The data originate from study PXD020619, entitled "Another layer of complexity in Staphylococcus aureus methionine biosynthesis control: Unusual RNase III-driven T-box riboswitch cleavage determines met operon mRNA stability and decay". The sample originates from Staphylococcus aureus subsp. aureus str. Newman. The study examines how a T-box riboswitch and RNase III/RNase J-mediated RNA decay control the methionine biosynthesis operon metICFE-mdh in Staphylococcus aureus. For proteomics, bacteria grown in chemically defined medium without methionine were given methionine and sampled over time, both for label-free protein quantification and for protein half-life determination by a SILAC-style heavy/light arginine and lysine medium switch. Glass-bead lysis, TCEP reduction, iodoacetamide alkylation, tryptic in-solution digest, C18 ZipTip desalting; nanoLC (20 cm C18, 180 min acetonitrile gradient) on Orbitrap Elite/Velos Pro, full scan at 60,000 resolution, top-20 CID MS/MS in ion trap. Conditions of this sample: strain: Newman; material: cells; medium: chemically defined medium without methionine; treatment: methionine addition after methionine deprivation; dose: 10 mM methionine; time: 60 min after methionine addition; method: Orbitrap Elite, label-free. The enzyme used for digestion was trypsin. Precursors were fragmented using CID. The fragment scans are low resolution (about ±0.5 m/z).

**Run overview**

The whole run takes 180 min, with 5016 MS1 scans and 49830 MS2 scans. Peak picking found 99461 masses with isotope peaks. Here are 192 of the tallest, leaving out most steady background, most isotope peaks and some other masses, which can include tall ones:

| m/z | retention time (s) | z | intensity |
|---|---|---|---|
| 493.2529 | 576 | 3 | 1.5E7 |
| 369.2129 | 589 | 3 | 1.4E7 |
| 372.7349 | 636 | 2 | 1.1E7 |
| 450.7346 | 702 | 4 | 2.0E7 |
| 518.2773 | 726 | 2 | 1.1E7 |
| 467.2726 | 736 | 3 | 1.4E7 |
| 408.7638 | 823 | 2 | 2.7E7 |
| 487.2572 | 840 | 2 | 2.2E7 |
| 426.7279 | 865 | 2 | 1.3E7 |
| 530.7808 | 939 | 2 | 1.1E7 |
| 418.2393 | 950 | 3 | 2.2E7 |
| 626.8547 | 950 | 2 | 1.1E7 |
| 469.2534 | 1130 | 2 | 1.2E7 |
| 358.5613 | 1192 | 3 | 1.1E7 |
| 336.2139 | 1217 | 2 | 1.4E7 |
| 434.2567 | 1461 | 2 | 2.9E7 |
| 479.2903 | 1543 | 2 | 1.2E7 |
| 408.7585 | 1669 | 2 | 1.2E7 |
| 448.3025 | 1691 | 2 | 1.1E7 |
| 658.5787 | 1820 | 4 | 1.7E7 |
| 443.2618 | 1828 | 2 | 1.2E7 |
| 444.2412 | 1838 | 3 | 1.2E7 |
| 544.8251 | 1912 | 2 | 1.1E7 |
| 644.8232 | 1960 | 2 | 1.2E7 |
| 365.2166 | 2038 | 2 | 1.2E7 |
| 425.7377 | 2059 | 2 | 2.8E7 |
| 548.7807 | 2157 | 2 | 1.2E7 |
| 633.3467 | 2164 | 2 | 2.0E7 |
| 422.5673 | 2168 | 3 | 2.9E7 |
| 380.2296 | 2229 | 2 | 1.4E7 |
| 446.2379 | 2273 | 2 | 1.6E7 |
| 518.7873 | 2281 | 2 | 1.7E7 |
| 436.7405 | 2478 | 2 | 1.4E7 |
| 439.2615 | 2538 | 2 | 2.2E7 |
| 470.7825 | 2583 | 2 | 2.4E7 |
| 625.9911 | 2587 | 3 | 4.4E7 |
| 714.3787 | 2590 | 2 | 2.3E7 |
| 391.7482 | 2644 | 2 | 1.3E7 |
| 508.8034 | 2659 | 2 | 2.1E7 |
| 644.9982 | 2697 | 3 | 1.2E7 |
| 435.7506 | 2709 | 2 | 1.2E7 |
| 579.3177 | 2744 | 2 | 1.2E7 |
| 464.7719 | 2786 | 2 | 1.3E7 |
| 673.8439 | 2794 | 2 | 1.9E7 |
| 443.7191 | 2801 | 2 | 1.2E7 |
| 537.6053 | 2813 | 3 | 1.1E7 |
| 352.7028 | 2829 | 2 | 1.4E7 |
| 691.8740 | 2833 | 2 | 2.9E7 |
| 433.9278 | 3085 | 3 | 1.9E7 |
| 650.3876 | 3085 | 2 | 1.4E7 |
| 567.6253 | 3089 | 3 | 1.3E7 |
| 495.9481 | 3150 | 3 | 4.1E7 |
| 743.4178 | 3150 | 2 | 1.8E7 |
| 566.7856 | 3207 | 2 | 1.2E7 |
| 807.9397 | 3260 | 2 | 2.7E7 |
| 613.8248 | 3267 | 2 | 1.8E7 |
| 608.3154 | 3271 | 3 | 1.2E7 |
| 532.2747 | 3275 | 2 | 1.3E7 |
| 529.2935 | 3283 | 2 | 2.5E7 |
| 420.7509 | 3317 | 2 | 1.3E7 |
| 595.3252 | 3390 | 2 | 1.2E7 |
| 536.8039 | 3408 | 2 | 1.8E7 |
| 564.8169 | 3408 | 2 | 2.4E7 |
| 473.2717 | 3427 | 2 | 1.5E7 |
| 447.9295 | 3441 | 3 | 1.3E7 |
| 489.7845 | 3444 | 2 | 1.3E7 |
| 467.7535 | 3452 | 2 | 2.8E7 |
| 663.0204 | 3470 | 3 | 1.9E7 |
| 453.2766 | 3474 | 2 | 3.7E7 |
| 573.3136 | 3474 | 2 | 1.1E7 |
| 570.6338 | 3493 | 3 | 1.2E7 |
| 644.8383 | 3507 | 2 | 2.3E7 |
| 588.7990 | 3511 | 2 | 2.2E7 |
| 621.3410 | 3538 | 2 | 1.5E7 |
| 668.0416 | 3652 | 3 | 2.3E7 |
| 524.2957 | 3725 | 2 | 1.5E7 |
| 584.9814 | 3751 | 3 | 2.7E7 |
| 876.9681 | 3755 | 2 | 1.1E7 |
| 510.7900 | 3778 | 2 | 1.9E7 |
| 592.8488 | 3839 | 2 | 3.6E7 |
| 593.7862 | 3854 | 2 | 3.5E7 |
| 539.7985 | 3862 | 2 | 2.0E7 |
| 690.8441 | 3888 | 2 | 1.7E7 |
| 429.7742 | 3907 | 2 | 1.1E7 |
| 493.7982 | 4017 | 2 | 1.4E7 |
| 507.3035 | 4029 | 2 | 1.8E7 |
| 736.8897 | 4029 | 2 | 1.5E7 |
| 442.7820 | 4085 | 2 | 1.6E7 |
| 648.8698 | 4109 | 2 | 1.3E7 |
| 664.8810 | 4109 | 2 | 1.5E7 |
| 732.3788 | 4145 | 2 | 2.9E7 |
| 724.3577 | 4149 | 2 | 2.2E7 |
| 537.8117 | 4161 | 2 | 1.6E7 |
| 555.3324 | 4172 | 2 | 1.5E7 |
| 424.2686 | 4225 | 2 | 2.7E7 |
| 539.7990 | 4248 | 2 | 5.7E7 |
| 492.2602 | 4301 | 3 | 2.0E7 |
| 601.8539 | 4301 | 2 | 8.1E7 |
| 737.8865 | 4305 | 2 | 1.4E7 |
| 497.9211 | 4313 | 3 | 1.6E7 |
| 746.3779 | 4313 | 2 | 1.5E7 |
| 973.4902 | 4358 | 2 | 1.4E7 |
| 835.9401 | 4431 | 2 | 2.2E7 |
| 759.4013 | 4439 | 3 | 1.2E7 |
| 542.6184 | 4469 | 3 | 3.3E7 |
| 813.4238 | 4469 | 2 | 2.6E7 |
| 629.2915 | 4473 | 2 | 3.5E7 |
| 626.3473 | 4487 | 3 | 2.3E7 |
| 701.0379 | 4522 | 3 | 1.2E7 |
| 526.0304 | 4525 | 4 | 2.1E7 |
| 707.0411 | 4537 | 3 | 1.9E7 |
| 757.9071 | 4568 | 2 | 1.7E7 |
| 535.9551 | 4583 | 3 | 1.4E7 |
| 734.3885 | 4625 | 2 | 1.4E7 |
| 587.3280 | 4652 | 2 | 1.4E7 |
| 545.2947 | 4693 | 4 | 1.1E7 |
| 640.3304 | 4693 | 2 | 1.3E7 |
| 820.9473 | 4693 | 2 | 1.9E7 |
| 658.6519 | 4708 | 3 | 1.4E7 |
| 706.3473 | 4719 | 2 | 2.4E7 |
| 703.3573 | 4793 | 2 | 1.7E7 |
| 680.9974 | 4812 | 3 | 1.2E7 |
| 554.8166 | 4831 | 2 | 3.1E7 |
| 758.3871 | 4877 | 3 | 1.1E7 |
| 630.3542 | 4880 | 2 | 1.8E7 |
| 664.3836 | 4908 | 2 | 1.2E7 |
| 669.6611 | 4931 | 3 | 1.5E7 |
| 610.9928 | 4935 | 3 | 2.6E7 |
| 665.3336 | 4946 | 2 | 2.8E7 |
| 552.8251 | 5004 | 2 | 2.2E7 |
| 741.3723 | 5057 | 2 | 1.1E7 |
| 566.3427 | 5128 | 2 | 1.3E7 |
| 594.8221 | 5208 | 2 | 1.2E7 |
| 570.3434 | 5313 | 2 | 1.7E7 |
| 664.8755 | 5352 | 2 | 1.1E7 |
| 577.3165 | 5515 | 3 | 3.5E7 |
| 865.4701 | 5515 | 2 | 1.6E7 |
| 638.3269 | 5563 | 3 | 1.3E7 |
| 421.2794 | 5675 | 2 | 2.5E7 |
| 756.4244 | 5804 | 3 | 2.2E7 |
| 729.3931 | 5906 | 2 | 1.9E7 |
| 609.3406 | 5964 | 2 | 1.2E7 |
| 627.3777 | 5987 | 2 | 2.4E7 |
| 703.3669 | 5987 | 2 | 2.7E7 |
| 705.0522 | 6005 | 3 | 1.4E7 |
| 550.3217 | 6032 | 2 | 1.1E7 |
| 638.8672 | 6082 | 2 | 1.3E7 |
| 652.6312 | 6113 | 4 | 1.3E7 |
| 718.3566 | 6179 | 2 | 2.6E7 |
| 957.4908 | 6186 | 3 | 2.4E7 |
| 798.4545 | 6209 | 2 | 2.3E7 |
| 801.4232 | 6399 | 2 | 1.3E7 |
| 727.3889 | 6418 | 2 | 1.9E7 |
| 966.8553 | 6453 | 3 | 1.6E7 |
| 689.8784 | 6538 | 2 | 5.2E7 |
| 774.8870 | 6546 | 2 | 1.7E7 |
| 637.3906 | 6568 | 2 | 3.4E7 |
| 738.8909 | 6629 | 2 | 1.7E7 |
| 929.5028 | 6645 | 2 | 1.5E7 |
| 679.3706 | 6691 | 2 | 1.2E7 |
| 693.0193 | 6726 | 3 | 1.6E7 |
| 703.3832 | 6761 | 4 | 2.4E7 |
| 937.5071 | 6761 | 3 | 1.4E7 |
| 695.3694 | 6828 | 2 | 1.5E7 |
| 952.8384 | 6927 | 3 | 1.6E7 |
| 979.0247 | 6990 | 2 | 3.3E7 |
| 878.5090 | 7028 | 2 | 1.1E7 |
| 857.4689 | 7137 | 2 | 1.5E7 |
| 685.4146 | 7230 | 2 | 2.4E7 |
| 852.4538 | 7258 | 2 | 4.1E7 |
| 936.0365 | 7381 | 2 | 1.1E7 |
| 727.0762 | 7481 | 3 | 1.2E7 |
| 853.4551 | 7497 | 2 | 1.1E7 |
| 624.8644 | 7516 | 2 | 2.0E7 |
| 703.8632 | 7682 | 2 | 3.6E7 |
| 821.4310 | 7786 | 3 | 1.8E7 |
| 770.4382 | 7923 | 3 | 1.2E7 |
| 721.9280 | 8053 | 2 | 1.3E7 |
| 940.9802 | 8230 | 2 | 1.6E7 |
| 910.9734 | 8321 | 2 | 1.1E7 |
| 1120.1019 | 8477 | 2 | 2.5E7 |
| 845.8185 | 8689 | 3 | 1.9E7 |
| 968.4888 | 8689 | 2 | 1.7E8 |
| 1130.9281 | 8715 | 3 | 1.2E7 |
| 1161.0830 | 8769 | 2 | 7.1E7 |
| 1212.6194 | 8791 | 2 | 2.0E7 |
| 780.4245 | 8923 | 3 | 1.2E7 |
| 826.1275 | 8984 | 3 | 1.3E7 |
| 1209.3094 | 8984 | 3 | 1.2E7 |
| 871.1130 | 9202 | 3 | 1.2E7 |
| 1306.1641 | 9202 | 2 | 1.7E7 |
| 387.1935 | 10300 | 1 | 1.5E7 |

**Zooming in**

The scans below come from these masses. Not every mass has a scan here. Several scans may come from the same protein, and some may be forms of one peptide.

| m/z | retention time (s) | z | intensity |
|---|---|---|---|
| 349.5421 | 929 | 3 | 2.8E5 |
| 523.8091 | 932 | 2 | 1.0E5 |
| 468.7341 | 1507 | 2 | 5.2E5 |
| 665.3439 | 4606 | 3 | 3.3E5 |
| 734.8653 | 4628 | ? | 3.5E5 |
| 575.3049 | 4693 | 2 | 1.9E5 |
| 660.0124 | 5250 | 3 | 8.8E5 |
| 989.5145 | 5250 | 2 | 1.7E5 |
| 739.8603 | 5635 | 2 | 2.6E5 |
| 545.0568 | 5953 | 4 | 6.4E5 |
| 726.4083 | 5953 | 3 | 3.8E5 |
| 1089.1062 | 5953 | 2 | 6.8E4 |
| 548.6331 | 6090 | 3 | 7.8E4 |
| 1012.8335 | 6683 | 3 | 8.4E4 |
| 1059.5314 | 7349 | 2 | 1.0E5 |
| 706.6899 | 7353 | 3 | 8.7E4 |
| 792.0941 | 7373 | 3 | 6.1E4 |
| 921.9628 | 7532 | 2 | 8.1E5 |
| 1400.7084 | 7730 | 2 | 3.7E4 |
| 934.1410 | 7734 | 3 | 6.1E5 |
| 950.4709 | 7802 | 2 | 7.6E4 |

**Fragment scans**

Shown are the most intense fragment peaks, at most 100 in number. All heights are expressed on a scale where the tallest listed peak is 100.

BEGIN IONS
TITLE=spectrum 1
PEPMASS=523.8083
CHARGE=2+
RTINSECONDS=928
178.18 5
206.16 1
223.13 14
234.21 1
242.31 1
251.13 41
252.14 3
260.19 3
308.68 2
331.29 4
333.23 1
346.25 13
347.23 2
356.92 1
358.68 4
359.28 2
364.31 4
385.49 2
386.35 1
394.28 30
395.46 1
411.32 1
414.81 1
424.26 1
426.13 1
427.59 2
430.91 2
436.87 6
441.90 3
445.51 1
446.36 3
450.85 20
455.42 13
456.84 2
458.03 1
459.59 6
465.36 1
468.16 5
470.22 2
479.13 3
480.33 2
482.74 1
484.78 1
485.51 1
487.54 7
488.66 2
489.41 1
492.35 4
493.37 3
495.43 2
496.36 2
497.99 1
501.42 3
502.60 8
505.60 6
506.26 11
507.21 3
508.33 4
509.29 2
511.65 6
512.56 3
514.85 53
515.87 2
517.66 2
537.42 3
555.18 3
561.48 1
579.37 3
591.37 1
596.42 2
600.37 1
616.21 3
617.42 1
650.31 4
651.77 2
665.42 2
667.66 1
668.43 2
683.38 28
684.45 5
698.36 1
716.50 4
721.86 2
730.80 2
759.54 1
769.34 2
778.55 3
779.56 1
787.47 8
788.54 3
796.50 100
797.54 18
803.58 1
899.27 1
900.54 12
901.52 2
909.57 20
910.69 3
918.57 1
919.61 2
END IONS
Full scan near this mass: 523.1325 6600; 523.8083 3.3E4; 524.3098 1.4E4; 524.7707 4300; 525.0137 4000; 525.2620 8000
Peptide matches:
#1 HLLSQHALK	0.99
Peak assignments: 260.19 [y2 +LK]; 331.29 [y3 +A]; 683.38 [y6 +SQH]; 796.50 [y7 +L]; 909.57 [y8 +L]; 455.42 [y8++]; 251.13 [b2 +HL]; 364.31 [b3 +L]; 716.50 [b6 +SQH]; 787.47 [b7 +A]; 394.28 [b7++]; 900.54 [b8 +L]; 450.85 [b8++]; 778.55 [y7-H2O]; 346.25 [b3-H2O]; 223.13 [a2]; 514.85 [prec-H2O++]; 684.45 [y6 M+1]; 779.56 [y7-H2O M+1]; 788.54 [b7 M+1]; 797.54 [y7 M+1]; 901.52 [b8 M+1]; 910.69 [y8 M+1]

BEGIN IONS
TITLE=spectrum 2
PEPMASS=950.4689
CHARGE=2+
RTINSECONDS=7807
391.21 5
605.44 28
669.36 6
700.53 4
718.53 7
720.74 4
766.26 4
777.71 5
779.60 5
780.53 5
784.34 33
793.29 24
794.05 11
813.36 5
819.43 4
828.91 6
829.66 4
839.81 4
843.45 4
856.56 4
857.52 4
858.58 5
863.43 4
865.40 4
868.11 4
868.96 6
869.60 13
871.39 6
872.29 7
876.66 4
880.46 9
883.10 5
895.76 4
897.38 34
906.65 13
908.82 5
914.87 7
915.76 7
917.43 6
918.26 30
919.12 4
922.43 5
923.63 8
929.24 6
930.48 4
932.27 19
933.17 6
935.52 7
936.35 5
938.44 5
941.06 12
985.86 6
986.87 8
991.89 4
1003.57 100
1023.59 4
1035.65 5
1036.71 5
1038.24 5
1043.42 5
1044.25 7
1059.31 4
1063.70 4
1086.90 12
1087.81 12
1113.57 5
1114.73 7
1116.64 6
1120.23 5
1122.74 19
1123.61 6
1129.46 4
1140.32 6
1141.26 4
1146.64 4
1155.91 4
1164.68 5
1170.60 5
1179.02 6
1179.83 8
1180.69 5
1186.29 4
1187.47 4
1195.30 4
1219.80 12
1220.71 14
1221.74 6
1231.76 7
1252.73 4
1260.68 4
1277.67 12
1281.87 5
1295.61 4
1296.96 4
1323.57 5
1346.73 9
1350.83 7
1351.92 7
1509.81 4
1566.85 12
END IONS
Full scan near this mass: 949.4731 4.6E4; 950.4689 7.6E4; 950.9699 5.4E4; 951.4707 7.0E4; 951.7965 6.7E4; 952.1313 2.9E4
Peptide matches:
#1 [Carbamidomethyl]-IYGYDDIPSTLPVFDK	0.85
Peak assignments: 605.44 [y5]; 718.53 [y6 +L]; 906.65 [y8 +ST]; 1003.57 [y9 +P]; 1116.64 [y10 +I]; 1231.76 [y11 +D]; 1346.73 [y12 +D]; 1509.81 [y13 +Y]; 1566.85 [y14 +G]; 669.36 [b5]; 784.34 [b6 +D]; 897.38 [b7 +I]; 1295.61 [b11]; 700.53 [y6-H2O]; 880.46 [b7-NH3]; 1164.68 [b10-H2O]; 1277.67 [b11-H2O]; 869.60 [a7]

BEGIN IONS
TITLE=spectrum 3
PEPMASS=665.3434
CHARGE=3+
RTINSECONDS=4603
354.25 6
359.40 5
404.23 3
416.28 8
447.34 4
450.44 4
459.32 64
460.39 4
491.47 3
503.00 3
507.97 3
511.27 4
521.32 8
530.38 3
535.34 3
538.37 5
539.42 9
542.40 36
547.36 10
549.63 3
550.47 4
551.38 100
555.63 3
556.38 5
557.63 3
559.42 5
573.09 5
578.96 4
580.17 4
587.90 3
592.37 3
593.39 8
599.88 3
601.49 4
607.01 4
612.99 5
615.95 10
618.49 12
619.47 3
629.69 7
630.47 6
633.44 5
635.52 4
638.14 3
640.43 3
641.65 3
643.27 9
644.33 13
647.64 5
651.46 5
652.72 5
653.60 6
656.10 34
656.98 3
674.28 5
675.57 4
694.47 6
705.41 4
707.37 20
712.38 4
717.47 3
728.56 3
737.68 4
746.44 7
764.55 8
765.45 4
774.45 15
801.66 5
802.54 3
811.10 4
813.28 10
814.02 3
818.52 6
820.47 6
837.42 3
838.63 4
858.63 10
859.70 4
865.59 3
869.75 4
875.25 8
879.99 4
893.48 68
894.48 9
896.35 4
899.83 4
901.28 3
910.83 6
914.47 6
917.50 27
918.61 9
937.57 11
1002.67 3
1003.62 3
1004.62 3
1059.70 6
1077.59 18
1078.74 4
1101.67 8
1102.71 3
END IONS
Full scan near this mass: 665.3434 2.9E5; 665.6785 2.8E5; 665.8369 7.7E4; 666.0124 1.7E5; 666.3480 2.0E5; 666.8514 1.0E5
Peptide matches:
#1 VVHDVTIEPSPIWM[Oxidation]QAR	0.99
Peak assignments: 521.32 [y4]; 707.37 [y5 +W]; 820.47 [y6 +I]; 917.50 [y7 +P]; 459.32 [y7++]; 1004.62 [y8 +S]; 1101.67 [y9 +P]; 551.38 [y9++]; 615.95 [y10++ +E]; 651.46 [b6]; 764.55 [b7 +I]; 893.48 [b8 +E]; 1077.59 [b10 +PS]; 539.42 [b10++]; 644.33 [b12++ +PI]; 542.40 [y9-H2O++]; 765.45 [b7 M+1]; 894.48 [b8 M+1]; 918.61 [y7 M+1]; 1078.74 [b10 M+1]; 1102.71 [y9 M+1]

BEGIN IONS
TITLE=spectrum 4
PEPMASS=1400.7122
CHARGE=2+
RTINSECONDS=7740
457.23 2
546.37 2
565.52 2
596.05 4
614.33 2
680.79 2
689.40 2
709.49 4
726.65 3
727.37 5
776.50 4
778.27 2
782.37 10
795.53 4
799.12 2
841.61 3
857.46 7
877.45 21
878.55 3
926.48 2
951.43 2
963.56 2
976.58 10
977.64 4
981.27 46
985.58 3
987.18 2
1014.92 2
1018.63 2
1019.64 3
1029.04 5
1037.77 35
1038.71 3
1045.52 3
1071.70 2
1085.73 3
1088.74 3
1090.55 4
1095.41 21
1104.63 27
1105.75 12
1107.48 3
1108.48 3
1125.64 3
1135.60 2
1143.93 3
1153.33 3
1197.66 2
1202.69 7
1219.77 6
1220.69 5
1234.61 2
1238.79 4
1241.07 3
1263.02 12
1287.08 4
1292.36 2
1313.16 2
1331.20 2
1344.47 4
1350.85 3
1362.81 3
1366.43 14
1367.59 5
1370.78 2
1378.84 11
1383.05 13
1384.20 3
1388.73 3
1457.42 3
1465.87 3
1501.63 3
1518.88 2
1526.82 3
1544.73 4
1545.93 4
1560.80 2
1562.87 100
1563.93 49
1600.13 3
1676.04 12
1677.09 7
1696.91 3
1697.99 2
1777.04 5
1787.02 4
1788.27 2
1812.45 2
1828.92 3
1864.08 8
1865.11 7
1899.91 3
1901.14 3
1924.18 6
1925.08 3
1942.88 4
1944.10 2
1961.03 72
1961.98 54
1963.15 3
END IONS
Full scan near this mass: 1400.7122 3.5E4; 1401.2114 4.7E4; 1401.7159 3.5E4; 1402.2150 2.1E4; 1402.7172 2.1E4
Peptide matches:
#1 IYGYDDIPSTLPVFDKVTSGQLTDR	0.99
Peak assignments: 689.40 [y6]; 776.50 [y7 +S]; 877.45 [y8 +T]; 976.58 [y9 +V]; 1104.63 [y10 +K]; 1219.77 [y11 +D]; 1366.43 [y12 +F]; 1465.87 [y13 +V]; 1562.87 [y14 +P]; 782.37 [y14++]; 1676.04 [y15 +L]; 1777.04 [y16 +T]; 1864.08 [y17 +S]; 1961.03 [y18 +P]; 981.27 [y18++]; 1037.77 [y19++ +I]; 1095.41 [y20++ +D]; 1263.02 [y23++ +GYD]; 727.37 [b6]; 1125.64 [b10]; 1238.79 [b11 +L]; 1696.91 [b15]; 1924.18 [b17 +KV]; 614.33 [y5-H2O]; 1202.69 [y11-NH3]; 709.49 [b6-H2O]; 1107.48 [b10-H2O]; 878.55 [y8 M+1]; 977.64 [y9 M+1]; 1105.75 [y10 M+1]; 1367.59 [y12 M+1]; 1563.93 [y14 M+1]; 1677.09 [y15 M+1]; 1697.99 [b15 M+1]; 1865.11 [y17 M+1]; 1925.08 [b17 M+1]; 1961.98 [y18 M+1]

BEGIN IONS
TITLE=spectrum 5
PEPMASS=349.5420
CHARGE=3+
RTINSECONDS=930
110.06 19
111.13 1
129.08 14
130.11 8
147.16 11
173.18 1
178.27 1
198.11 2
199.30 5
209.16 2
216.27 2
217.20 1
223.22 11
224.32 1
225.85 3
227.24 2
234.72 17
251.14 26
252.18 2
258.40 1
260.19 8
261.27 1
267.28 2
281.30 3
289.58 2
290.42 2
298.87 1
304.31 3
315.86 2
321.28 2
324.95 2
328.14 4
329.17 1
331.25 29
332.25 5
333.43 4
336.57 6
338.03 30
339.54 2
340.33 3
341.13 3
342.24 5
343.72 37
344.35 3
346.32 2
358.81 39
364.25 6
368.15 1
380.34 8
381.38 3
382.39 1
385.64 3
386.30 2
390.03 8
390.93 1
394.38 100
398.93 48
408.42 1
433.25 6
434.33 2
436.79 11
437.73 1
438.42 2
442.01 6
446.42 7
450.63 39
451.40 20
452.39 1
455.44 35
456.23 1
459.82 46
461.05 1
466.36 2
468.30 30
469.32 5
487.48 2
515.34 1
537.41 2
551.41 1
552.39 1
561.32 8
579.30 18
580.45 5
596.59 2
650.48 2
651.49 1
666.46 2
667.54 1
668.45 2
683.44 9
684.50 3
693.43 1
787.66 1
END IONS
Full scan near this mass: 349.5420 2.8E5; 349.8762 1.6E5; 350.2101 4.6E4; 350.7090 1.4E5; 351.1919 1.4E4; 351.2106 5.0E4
The same neutral mass as scan 1, in a different charge state and at about the same time. The peaks in common include that scan's b2, b3, b7++, b8++, y2, y3, y6 and y8++.
Peptide matches:
#1 HLLSQHALK	0.99
Peak assignments: 147.16 [y1 +K]; 260.19 [y2 +L]; 331.25 [y3 +A]; 468.30 [y4 +H]; 234.72 [y4++]; 683.44 [y6 +SQ]; 342.24 [y6++]; 398.93 [y7++ +L]; 455.44 [y8++ +L]; 251.14 [b2 +HL]; 364.25 [b3 +L]; 579.30 [b5 +SQ]; 358.81 [b6++ +H]; 394.38 [b7++ +A]; 450.63 [b8++ +L]; 129.08 [y1-H2O]; 433.25 [b4-H2O]; 561.32 [b5-H2O]; 223.22 [a2]; 343.72 [prec-H2O+++]; 110.06 [imm(H)]; 434.33 [b4-H2O M+1]; 469.32 [y4 M+1]; 580.45 [b5 M+1]; 684.50 [y6 M+1]

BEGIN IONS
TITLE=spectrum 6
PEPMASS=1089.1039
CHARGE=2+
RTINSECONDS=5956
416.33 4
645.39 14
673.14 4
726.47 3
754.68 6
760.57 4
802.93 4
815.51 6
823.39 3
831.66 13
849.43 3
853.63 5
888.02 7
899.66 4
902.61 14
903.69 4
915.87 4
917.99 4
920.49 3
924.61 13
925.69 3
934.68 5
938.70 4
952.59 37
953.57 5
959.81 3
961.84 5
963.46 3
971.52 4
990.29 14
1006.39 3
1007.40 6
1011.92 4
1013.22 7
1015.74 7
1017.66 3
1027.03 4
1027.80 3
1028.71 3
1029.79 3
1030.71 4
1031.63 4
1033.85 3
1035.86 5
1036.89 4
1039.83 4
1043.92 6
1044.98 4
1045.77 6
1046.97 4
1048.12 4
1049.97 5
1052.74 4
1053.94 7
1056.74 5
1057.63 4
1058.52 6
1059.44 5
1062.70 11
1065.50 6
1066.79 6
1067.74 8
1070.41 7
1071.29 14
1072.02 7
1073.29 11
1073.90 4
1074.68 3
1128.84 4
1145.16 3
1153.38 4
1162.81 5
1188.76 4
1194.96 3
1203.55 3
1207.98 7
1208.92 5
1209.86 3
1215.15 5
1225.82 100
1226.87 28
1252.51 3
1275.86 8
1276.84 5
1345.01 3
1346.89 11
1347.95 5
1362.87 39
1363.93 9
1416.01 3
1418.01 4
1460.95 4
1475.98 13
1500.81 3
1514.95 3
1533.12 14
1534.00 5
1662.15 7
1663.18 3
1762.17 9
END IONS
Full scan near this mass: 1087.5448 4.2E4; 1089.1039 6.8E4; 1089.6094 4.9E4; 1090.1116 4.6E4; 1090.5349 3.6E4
Peptide matches:
#1 VVGFIGELHPILAADNDLKR	0.99
Peak assignments: 416.33 [y3 +LKR]; 645.39 [y5 +ND]; 760.57 [y6 +D]; 831.66 [y7 +A]; 902.61 [y8 +A]; 1015.74 [y9 +L]; 1128.84 [y10 +I]; 1225.82 [y11 +P]; 1362.87 [y12 +H]; 1475.98 [y13 +L]; 1662.15 [y15 +GE]; 990.29 [y18++ +GFI]; 815.51 [b8]; 952.59 [b9 +H]; 1162.81 [b11 +PI]; 1275.86 [b12 +L]; 1346.89 [b13 +A]; 1418.01 [b14 +A]; 1533.12 [b15 +D]; 1762.17 [b17 +ND]; 934.68 [b9-H2O]; 1514.95 [b15-H2O]; 924.61 [a9]; 903.69 [y8 M+1]; 953.57 [b9 M+1]; 1226.87 [y11 M+1]; 1276.84 [b12 M+1]; 1347.95 [b13 M+1]; 1363.93 [y12 M+1]; 1534.00 [b15 M+1]; 1663.18 [y15 M+1]

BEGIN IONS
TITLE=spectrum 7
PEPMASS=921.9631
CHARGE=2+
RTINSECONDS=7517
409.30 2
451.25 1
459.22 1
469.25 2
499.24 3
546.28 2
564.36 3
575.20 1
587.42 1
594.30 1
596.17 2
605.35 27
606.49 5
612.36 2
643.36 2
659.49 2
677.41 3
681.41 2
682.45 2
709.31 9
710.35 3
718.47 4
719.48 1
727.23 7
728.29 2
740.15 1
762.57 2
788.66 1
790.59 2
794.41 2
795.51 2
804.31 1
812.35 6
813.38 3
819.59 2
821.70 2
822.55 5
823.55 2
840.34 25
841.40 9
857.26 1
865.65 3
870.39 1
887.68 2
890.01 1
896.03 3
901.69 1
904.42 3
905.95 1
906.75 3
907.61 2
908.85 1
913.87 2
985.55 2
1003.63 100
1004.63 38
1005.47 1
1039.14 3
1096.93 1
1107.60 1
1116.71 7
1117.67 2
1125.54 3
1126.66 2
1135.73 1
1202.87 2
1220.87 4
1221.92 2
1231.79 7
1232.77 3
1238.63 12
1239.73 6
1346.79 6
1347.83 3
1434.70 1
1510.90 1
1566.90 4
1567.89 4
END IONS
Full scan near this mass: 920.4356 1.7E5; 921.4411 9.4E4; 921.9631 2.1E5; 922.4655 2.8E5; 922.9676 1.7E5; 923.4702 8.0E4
Relative to scan 2, this peptide measures about 57.01 Da lighter. Recurring here: that scan's y5, y6, y9, y10, y11, y12 and y14. Moved by the same mass: scan 2's b5 to 612.36, b6 to 727.23, b7 to 840.34, b11 to 1238.63.
Peptide matches:
#1 IYGYDDIPSTLPVFDK	0.99
Peak assignments: 409.30 [y3 +FDK]; 605.35 [y5 +PV]; 718.47 [y6 +L]; 1003.63 [y9 +PST]; 1116.71 [y10 +I]; 1231.79 [y11 +D]; 1346.79 [y12 +D]; 1566.90 [y14 +GY]; 865.65 [y15++ +Y]; 612.36 [b5]; 727.23 [b6 +D]; 840.34 [b7 +I]; 1125.54 [b10 +PST]; 1238.63 [b11 +L]; 985.55 [y9-H2O]; 709.31 [b6-H2O]; 822.55 [b7-H2O]; 812.35 [a7]; 606.49 [y5 M+1]; 719.48 [y6 M+1]; 728.29 [b6 M+1]; 823.55 [b7-H2O M+1]; 841.40 [b7 M+1]; 1004.63 [y9 M+1]; 1117.67 [y10 M+1]; 1126.66 [b10 M+1]; 1232.77 [y11 M+1]; 1239.73 [b11 M+1]; 1347.83 [y12 M+1]; 1567.89 [y14 M+1]

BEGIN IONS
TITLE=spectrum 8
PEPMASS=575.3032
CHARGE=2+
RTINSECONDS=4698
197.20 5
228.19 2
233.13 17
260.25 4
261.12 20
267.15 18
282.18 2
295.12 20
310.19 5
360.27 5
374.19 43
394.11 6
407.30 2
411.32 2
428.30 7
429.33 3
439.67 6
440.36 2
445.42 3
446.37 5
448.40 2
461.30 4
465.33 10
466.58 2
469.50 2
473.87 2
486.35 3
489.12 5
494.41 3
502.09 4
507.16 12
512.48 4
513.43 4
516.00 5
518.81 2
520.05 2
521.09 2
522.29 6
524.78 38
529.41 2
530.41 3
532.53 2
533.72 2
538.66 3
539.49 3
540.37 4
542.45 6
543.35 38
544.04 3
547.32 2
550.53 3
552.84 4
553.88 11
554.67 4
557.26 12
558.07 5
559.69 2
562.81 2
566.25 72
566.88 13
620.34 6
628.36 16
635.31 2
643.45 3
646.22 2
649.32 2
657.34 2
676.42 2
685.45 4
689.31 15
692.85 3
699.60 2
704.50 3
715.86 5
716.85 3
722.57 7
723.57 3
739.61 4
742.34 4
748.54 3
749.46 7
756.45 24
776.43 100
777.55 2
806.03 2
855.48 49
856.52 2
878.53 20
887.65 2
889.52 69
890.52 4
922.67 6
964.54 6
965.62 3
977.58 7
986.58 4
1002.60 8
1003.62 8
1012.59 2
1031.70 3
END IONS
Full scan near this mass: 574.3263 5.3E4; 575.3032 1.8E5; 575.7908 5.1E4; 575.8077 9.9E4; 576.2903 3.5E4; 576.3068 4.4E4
Peptide matches:
#1 M[Oxidation]LISNEWLK	0.99
Peak assignments: 260.25 [y2 +LK]; 446.37 [y3 +W]; 689.31 [y5 +NE]; 776.43 [y6 +S]; 889.52 [y7 +I]; 1002.60 [y8 +L]; 261.12 [b2 +M[Oxidation]L]; 374.19 [b3 +I]; 461.30 [b4 +S]; 428.30 [y3-H2O]; 557.26 [b5-H2O]; 986.58 [b8-NH3]; 233.13 [a2]; 566.25 [prec-H2O++]; 558.07 [b5-H2O M+1]; 777.55 [y6 M+1]

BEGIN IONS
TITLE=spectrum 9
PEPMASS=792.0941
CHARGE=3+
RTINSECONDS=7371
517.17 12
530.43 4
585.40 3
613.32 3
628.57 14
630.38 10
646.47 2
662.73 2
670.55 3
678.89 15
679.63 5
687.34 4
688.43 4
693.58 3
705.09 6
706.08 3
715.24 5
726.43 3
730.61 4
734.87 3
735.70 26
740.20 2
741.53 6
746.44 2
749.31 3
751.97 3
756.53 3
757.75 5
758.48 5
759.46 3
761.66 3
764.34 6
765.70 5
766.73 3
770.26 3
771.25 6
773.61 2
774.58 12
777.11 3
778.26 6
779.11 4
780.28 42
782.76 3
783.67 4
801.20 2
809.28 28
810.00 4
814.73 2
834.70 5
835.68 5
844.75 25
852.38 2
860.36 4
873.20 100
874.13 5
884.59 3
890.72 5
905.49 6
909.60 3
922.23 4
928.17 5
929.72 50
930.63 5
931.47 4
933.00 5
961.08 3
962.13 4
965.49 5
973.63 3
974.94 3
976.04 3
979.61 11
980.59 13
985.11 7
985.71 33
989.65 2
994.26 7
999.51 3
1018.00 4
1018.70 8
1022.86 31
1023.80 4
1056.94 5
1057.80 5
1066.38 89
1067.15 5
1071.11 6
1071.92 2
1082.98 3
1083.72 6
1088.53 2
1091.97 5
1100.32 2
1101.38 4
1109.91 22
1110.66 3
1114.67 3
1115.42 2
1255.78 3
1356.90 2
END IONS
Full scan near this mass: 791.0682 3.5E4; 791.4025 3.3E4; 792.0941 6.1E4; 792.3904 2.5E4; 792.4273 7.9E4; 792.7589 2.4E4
Peptide matches:
#1 [Carbamidomethyl]-VSSGELGAFITPIDITADKINR	0.85
Peak assignments: 530.43 [y4]; 1255.78 [y11]; 628.57 [y11++]; 1356.90 [y12 +T]; 678.89 [y12++]; 735.70 [y13++ +I]; 809.28 [y14++ +F]; 844.75 [y15++ +A]; 873.20 [y16++ +G]; 929.72 [y17++ +L]; 1022.86 [y19++ +GE]; 1066.38 [y20++ +S]; 1109.91 [y21++ +S]; 517.17 [b5]; 630.38 [b6 +L]; 687.34 [b7 +G]; 758.48 [b8 +A]; 905.49 [b9 +F]; 1018.70 [b10 +I]; 759.46 [b8 M+1]

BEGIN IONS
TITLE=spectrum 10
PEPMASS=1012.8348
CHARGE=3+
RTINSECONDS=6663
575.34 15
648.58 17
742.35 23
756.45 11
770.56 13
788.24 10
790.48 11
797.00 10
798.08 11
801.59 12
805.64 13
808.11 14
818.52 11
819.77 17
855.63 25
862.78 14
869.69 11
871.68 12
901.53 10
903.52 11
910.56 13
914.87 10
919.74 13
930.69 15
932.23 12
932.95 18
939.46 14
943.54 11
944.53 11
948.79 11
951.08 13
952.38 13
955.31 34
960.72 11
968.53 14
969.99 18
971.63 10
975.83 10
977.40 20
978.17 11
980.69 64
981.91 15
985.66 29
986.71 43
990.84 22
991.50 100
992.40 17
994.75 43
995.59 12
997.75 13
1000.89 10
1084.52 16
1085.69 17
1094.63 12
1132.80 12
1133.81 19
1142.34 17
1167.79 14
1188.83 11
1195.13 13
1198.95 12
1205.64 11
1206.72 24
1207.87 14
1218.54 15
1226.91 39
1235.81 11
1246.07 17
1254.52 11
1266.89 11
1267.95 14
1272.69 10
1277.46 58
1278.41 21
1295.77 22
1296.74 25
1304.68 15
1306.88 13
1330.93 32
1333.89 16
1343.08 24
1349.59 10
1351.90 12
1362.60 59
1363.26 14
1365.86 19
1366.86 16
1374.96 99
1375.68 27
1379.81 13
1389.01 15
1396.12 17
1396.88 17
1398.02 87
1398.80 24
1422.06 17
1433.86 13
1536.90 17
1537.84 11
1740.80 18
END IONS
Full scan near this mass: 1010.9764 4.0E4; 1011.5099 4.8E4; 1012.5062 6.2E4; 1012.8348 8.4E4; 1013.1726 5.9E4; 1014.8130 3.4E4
Peptide matches: unknown

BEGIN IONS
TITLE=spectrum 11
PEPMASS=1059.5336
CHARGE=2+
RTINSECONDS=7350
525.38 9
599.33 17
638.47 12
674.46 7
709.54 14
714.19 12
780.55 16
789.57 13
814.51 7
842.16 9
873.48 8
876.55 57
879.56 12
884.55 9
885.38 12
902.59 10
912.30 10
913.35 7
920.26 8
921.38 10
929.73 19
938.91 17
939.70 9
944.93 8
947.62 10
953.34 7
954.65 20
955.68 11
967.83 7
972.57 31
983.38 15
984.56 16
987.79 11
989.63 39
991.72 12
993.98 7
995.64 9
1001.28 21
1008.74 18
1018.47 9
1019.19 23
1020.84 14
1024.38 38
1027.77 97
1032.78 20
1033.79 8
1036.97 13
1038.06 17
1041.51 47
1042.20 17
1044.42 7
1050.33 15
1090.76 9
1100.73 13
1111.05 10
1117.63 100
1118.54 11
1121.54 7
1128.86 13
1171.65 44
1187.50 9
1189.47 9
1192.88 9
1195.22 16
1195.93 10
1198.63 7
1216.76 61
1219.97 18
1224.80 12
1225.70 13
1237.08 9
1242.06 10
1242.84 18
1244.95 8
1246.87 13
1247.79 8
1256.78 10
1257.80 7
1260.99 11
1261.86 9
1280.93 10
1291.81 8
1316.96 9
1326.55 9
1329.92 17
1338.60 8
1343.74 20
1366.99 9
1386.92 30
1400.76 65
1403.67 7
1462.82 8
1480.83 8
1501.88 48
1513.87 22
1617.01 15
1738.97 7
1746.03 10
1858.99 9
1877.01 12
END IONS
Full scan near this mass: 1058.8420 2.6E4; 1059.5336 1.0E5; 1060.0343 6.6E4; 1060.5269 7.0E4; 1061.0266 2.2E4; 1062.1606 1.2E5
Peptide matches:
#1 ADALSM[Oxidation]IGTAYEVAALYNTK	0.90
Peak assignments: 525.38 [y4]; 638.47 [y5 +L]; 709.54 [y6 +A]; 780.55 [y7 +A]; 879.56 [y8 +V]; 1008.74 [y9 +E]; 1171.65 [y10 +Y]; 1242.84 [y11 +A]; 1343.74 [y12 +T]; 1400.76 [y13 +G]; 1513.87 [y14 +I]; 1024.38 [y19++]; 876.55 [b9]; 947.62 [b10 +A]; 1338.60 [b13 +YEV]; 1480.83 [b15 +AA]; 1225.70 [y11-NH3]; 1462.82 [b15-H2O]; 1738.97 [b17-H2O]

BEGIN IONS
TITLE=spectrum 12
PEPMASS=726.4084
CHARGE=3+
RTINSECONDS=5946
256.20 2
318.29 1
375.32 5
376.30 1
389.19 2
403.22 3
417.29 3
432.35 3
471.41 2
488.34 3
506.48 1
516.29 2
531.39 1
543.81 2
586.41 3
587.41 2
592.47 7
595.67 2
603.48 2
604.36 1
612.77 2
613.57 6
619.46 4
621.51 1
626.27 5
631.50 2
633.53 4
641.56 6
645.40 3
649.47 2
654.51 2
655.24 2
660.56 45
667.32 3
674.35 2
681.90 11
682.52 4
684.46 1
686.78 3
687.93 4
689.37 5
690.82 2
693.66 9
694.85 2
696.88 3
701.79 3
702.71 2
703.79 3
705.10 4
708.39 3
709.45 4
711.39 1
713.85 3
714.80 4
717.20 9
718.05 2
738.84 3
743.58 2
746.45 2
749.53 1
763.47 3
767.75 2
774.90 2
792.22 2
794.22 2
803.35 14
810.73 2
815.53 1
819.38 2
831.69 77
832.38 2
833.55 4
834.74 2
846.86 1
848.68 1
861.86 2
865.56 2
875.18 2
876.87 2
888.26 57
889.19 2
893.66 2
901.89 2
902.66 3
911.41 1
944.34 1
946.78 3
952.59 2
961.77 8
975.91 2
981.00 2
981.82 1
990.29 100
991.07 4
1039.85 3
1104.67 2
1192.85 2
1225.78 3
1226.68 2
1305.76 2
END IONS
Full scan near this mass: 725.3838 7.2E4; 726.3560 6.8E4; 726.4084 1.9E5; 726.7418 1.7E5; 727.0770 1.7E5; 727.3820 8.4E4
The same neutral mass as scan 6, in a different charge state and at about the same time. The peaks in common include scan 6's y5, y8, y11 and y18++.
Peptide matches:
#1 VVGFIGELHPILAADNDLKR	0.99
Peak assignments: 645.40 [y5]; 902.66 [y8 +AAD]; 1225.78 [y11 +PIL]; 613.57 [y11++]; 681.90 [y12++ +H]; 803.35 [y14++ +EL]; 831.69 [y15++ +G]; 888.26 [y16++ +I]; 961.77 [y17++ +F]; 990.29 [y18++ +G]; 660.56 [y18+++]; 1039.85 [y19++ +V]; 693.66 [y19+++]; 403.22 [b4]; 516.29 [b5 +I]; 709.45 [b14++]; 1226.68 [y11 M+1]

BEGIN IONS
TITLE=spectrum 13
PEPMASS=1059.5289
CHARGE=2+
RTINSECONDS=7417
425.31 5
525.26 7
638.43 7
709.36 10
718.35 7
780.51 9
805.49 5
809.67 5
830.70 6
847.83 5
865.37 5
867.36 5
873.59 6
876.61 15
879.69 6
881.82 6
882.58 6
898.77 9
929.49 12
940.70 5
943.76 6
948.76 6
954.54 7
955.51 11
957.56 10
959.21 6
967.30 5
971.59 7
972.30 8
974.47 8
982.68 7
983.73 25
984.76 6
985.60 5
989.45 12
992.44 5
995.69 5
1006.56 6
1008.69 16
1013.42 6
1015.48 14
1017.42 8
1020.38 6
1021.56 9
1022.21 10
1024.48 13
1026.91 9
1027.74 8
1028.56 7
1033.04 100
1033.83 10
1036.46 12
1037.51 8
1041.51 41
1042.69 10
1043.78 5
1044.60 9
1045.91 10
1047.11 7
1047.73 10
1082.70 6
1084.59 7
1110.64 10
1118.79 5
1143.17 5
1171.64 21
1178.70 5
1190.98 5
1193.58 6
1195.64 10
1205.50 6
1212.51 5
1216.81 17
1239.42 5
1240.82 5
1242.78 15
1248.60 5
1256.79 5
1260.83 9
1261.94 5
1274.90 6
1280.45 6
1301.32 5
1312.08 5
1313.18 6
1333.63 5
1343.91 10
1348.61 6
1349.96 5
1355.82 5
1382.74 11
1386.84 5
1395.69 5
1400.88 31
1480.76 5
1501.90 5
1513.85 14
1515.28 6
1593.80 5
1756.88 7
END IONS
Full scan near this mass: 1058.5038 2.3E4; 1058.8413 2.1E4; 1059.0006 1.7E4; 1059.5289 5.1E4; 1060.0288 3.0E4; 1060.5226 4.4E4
The same precursor as scan 11. Shared peaks include that scan's y8, y9, y10, y11, y12, y13, y14 and y19++.
Peptide matches:
#1 ADALSM[Oxidation]IGTAYEVAALYNTK	0.99
Peak assignments: 525.26 [y4]; 638.43 [y5 +L]; 709.36 [y6 +A]; 780.51 [y7 +A]; 879.69 [y8 +V]; 1008.69 [y9 +E]; 1171.64 [y10 +Y]; 1242.78 [y11 +A]; 1343.91 [y12 +T]; 1400.88 [y13 +G]; 1513.85 [y14 +I]; 1024.48 [y19++]; 718.35 [b7]; 876.61 [b9 +GT]; 1110.64 [b11 +AY]; 1480.76 [b15]; 1593.80 [b16 +L]; 1756.88 [b17 +Y]; 1382.74 [y13-H2O]; 929.49 [b10-H2O]

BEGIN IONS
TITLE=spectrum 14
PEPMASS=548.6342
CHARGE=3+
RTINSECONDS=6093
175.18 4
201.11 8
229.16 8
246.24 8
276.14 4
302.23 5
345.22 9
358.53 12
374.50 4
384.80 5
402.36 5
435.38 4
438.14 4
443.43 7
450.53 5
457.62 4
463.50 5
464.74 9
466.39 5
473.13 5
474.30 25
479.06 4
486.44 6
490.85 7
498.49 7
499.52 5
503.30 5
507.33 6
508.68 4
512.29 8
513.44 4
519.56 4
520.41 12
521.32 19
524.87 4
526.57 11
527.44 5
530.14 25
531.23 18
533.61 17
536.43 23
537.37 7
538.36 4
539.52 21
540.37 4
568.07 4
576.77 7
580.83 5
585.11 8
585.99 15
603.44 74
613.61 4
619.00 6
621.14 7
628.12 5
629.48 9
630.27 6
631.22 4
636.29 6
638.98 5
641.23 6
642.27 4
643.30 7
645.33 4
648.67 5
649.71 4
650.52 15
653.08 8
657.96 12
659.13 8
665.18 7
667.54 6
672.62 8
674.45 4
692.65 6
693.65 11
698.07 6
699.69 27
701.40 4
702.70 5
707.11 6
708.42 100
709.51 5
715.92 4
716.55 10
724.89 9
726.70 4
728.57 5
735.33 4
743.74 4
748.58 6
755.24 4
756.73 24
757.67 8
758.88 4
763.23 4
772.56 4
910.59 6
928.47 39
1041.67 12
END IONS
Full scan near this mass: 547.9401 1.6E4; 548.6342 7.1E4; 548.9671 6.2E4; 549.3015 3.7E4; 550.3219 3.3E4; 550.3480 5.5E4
Peptide matches:
#1 DITIKEDLIEEVAR	0.99
Peak assignments: 175.18 [y1 +R]; 246.24 [y2 +A]; 345.22 [y3 +V]; 474.30 [y4 +E]; 603.44 [y5 +E]; 716.55 [y6 +I]; 657.96 [y11++]; 708.42 [y12++ +T]; 443.43 [b4]; 928.47 [b8]; 464.74 [b8++]; 1041.67 [b9 +I]; 521.32 [b9++]; 585.99 [b10++ +E]; 650.52 [b11++ +E]; 512.29 [b9-H2O++]

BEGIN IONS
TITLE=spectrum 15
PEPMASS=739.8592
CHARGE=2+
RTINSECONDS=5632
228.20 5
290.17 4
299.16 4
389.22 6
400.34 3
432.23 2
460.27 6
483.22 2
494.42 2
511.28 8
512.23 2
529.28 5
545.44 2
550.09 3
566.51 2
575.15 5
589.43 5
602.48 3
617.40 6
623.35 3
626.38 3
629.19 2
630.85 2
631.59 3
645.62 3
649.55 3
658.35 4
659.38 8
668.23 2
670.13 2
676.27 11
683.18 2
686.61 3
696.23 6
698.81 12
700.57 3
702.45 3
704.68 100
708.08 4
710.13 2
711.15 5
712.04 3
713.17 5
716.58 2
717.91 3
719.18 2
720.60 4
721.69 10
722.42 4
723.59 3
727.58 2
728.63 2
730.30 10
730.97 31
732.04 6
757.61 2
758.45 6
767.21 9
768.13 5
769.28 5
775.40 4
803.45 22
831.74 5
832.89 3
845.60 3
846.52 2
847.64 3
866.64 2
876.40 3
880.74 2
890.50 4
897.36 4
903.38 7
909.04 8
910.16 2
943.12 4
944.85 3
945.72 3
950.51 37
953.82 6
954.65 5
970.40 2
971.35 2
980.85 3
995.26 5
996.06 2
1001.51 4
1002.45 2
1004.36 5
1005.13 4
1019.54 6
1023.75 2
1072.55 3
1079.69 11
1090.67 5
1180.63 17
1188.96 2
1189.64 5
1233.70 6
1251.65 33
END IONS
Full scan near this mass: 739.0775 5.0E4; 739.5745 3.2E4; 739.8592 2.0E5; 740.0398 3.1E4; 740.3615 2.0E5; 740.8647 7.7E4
Peptide matches:
#1 [Carbamidomethyl]-GIATEFVDEAVDR	0.55
Peak assignments: 290.17 [y2 +DR]; 389.22 [y3 +V]; 460.27 [y4 +A]; 589.43 [y5 +E]; 803.45 [y7 +VD]; 950.51 [y8 +F]; 1079.69 [y9 +E]; 1180.63 [y10 +T]; 1251.65 [y11 +A]; 228.20 [b2 +[Carbamidomethyl]-GI]; 299.16 [b3 +A]; 400.34 [b4 +T]; 529.28 [b5 +E]; 676.27 [b6 +F]; 775.40 [b7 +V]; 890.50 [b8 +D]; 1019.54 [b9 +E]; 1090.67 [b10 +A]; 1189.64 [b11 +V]; 1233.70 [y11-H2O]; 511.28 [b5-H2O]; 658.35 [b6-H2O]; 659.38 [b6-NH3]; 1001.51 [b9-H2O]; 1072.55 [b10-H2O]; 730.97 [prec-H2O++]; 512.23 [b5-H2O M+1]; 1002.45 [b9-H2O M+1]

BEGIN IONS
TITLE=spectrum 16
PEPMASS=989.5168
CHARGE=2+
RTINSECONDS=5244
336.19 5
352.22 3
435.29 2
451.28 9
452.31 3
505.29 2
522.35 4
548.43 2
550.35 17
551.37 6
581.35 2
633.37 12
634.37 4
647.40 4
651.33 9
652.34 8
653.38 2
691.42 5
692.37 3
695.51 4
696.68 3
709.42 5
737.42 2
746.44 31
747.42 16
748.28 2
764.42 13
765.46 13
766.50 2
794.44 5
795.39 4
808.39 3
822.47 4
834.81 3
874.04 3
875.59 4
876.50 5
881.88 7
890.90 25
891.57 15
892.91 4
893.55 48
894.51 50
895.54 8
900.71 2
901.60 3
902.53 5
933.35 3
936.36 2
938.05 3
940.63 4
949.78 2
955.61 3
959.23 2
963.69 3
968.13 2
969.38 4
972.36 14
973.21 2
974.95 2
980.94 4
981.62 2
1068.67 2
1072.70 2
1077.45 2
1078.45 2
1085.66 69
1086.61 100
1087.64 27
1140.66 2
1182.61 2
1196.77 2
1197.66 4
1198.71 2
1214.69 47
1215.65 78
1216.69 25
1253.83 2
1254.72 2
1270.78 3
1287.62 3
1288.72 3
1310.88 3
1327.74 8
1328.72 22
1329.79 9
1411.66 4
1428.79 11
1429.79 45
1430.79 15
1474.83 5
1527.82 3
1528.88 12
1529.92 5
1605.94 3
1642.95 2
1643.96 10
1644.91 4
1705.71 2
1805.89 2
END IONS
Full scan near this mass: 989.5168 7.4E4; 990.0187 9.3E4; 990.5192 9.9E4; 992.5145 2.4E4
Relative to scan 3, this peptide measures about 15.99 Da lighter. Shared peaks include scan 3's b6 and b8. Moved by the same mass: that scan's y4 to 505.29, y5 to 691.42, y7 to 901.60, y9 to 1085.66.
Peptide matches:
#1 VVHDVTIEPSPIWMQAR	0.99
Peak assignments: 505.29 [y4]; 691.42 [y5 +W]; 901.60 [y7 +PI]; 1085.66 [y9 +PS]; 1214.69 [y10 +E]; 1327.74 [y11 +I]; 1428.79 [y12 +T]; 1527.82 [y13 +V]; 1642.95 [y14 +D]; 890.90 [y15++ +H]; 336.19 [b3 +VVH]; 451.28 [b4 +D]; 550.35 [b5 +V]; 651.33 [b6 +T]; 893.55 [b8 +IE]; 1287.62 [b12]; 1068.67 [y9-NH3]; 1197.66 [y10-NH3]; 1411.66 [y12-NH3]; 633.37 [b6-H2O]; 746.44 [b7-H2O]; 875.59 [b8-H2O]; 522.35 [a5]; 764.42 [b7 or y13++]; 452.31 [b4 M+1]; 551.37 [b5 M+1]; 692.37 [y5 M+1]; 747.42 [b7-H2O M+1]; 1198.71 [y10-NH3 M+1]

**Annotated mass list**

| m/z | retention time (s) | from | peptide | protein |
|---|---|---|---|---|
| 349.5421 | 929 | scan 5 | HLLSQHALK | Uncharacterized protein (A0A0H3K8H8) |
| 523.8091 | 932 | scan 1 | HLLSQHALK | Uncharacterized protein (A0A0H3K8H8) |
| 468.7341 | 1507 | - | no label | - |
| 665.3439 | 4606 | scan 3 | VVHDVTIEPSPIWM[Oxidation]QAR | pheT |
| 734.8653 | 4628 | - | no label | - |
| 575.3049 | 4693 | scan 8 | M[Oxidation]LISNEWLK | pheT |
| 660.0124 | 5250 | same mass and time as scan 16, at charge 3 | VVHDVTIEPSPIWMQAR | pheT |
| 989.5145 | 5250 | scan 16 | VVHDVTIEPSPIWMQAR | pheT |
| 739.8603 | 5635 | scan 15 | [Carbamidomethyl]-GIATEFVDEAVDR (uncertain) | pheT, if the peptide is right |
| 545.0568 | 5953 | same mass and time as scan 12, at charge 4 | VVGFIGELHPILAADNDLKR | a variant or close relative of pheT |
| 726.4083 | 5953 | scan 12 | VVGFIGELHPILAADNDLKR | a variant or close relative of pheT |
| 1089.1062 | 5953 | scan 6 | VVGFIGELHPILAADNDLKR | a variant or close relative of pheT |
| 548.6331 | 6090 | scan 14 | DITIKEDLIEEVAR | pheT |
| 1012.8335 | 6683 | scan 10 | no label | - |
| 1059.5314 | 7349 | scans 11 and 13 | ADALSM[Oxidation]IGTAYEVAALYNTK | pheT |
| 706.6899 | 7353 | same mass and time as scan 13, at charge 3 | ADALSM[Oxidation]IGTAYEVAALYNTK | pheT |
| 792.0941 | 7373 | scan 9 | [Carbamidomethyl]-VSSGELGAFITPIDITADKINR | pheT |
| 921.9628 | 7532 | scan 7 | IYGYDDIPSTLPVFDK | pheT |
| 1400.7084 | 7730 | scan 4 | IYGYDDIPSTLPVFDKVTSGQLTDR | pheT |
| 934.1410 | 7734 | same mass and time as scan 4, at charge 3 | IYGYDDIPSTLPVFDKVTSGQLTDR | pheT |
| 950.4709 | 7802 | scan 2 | [Carbamidomethyl]-IYGYDDIPSTLPVFDK | pheT |

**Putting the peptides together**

- Scans 2, 3, 4, 6, 7, 8, 9, 11, 12, 13, 14 and 16: 8 peptides of Phenylalanine--tRNA ligase beta subunit (pheT, P67040) or of its close relatives. Scan 15 may belong here too.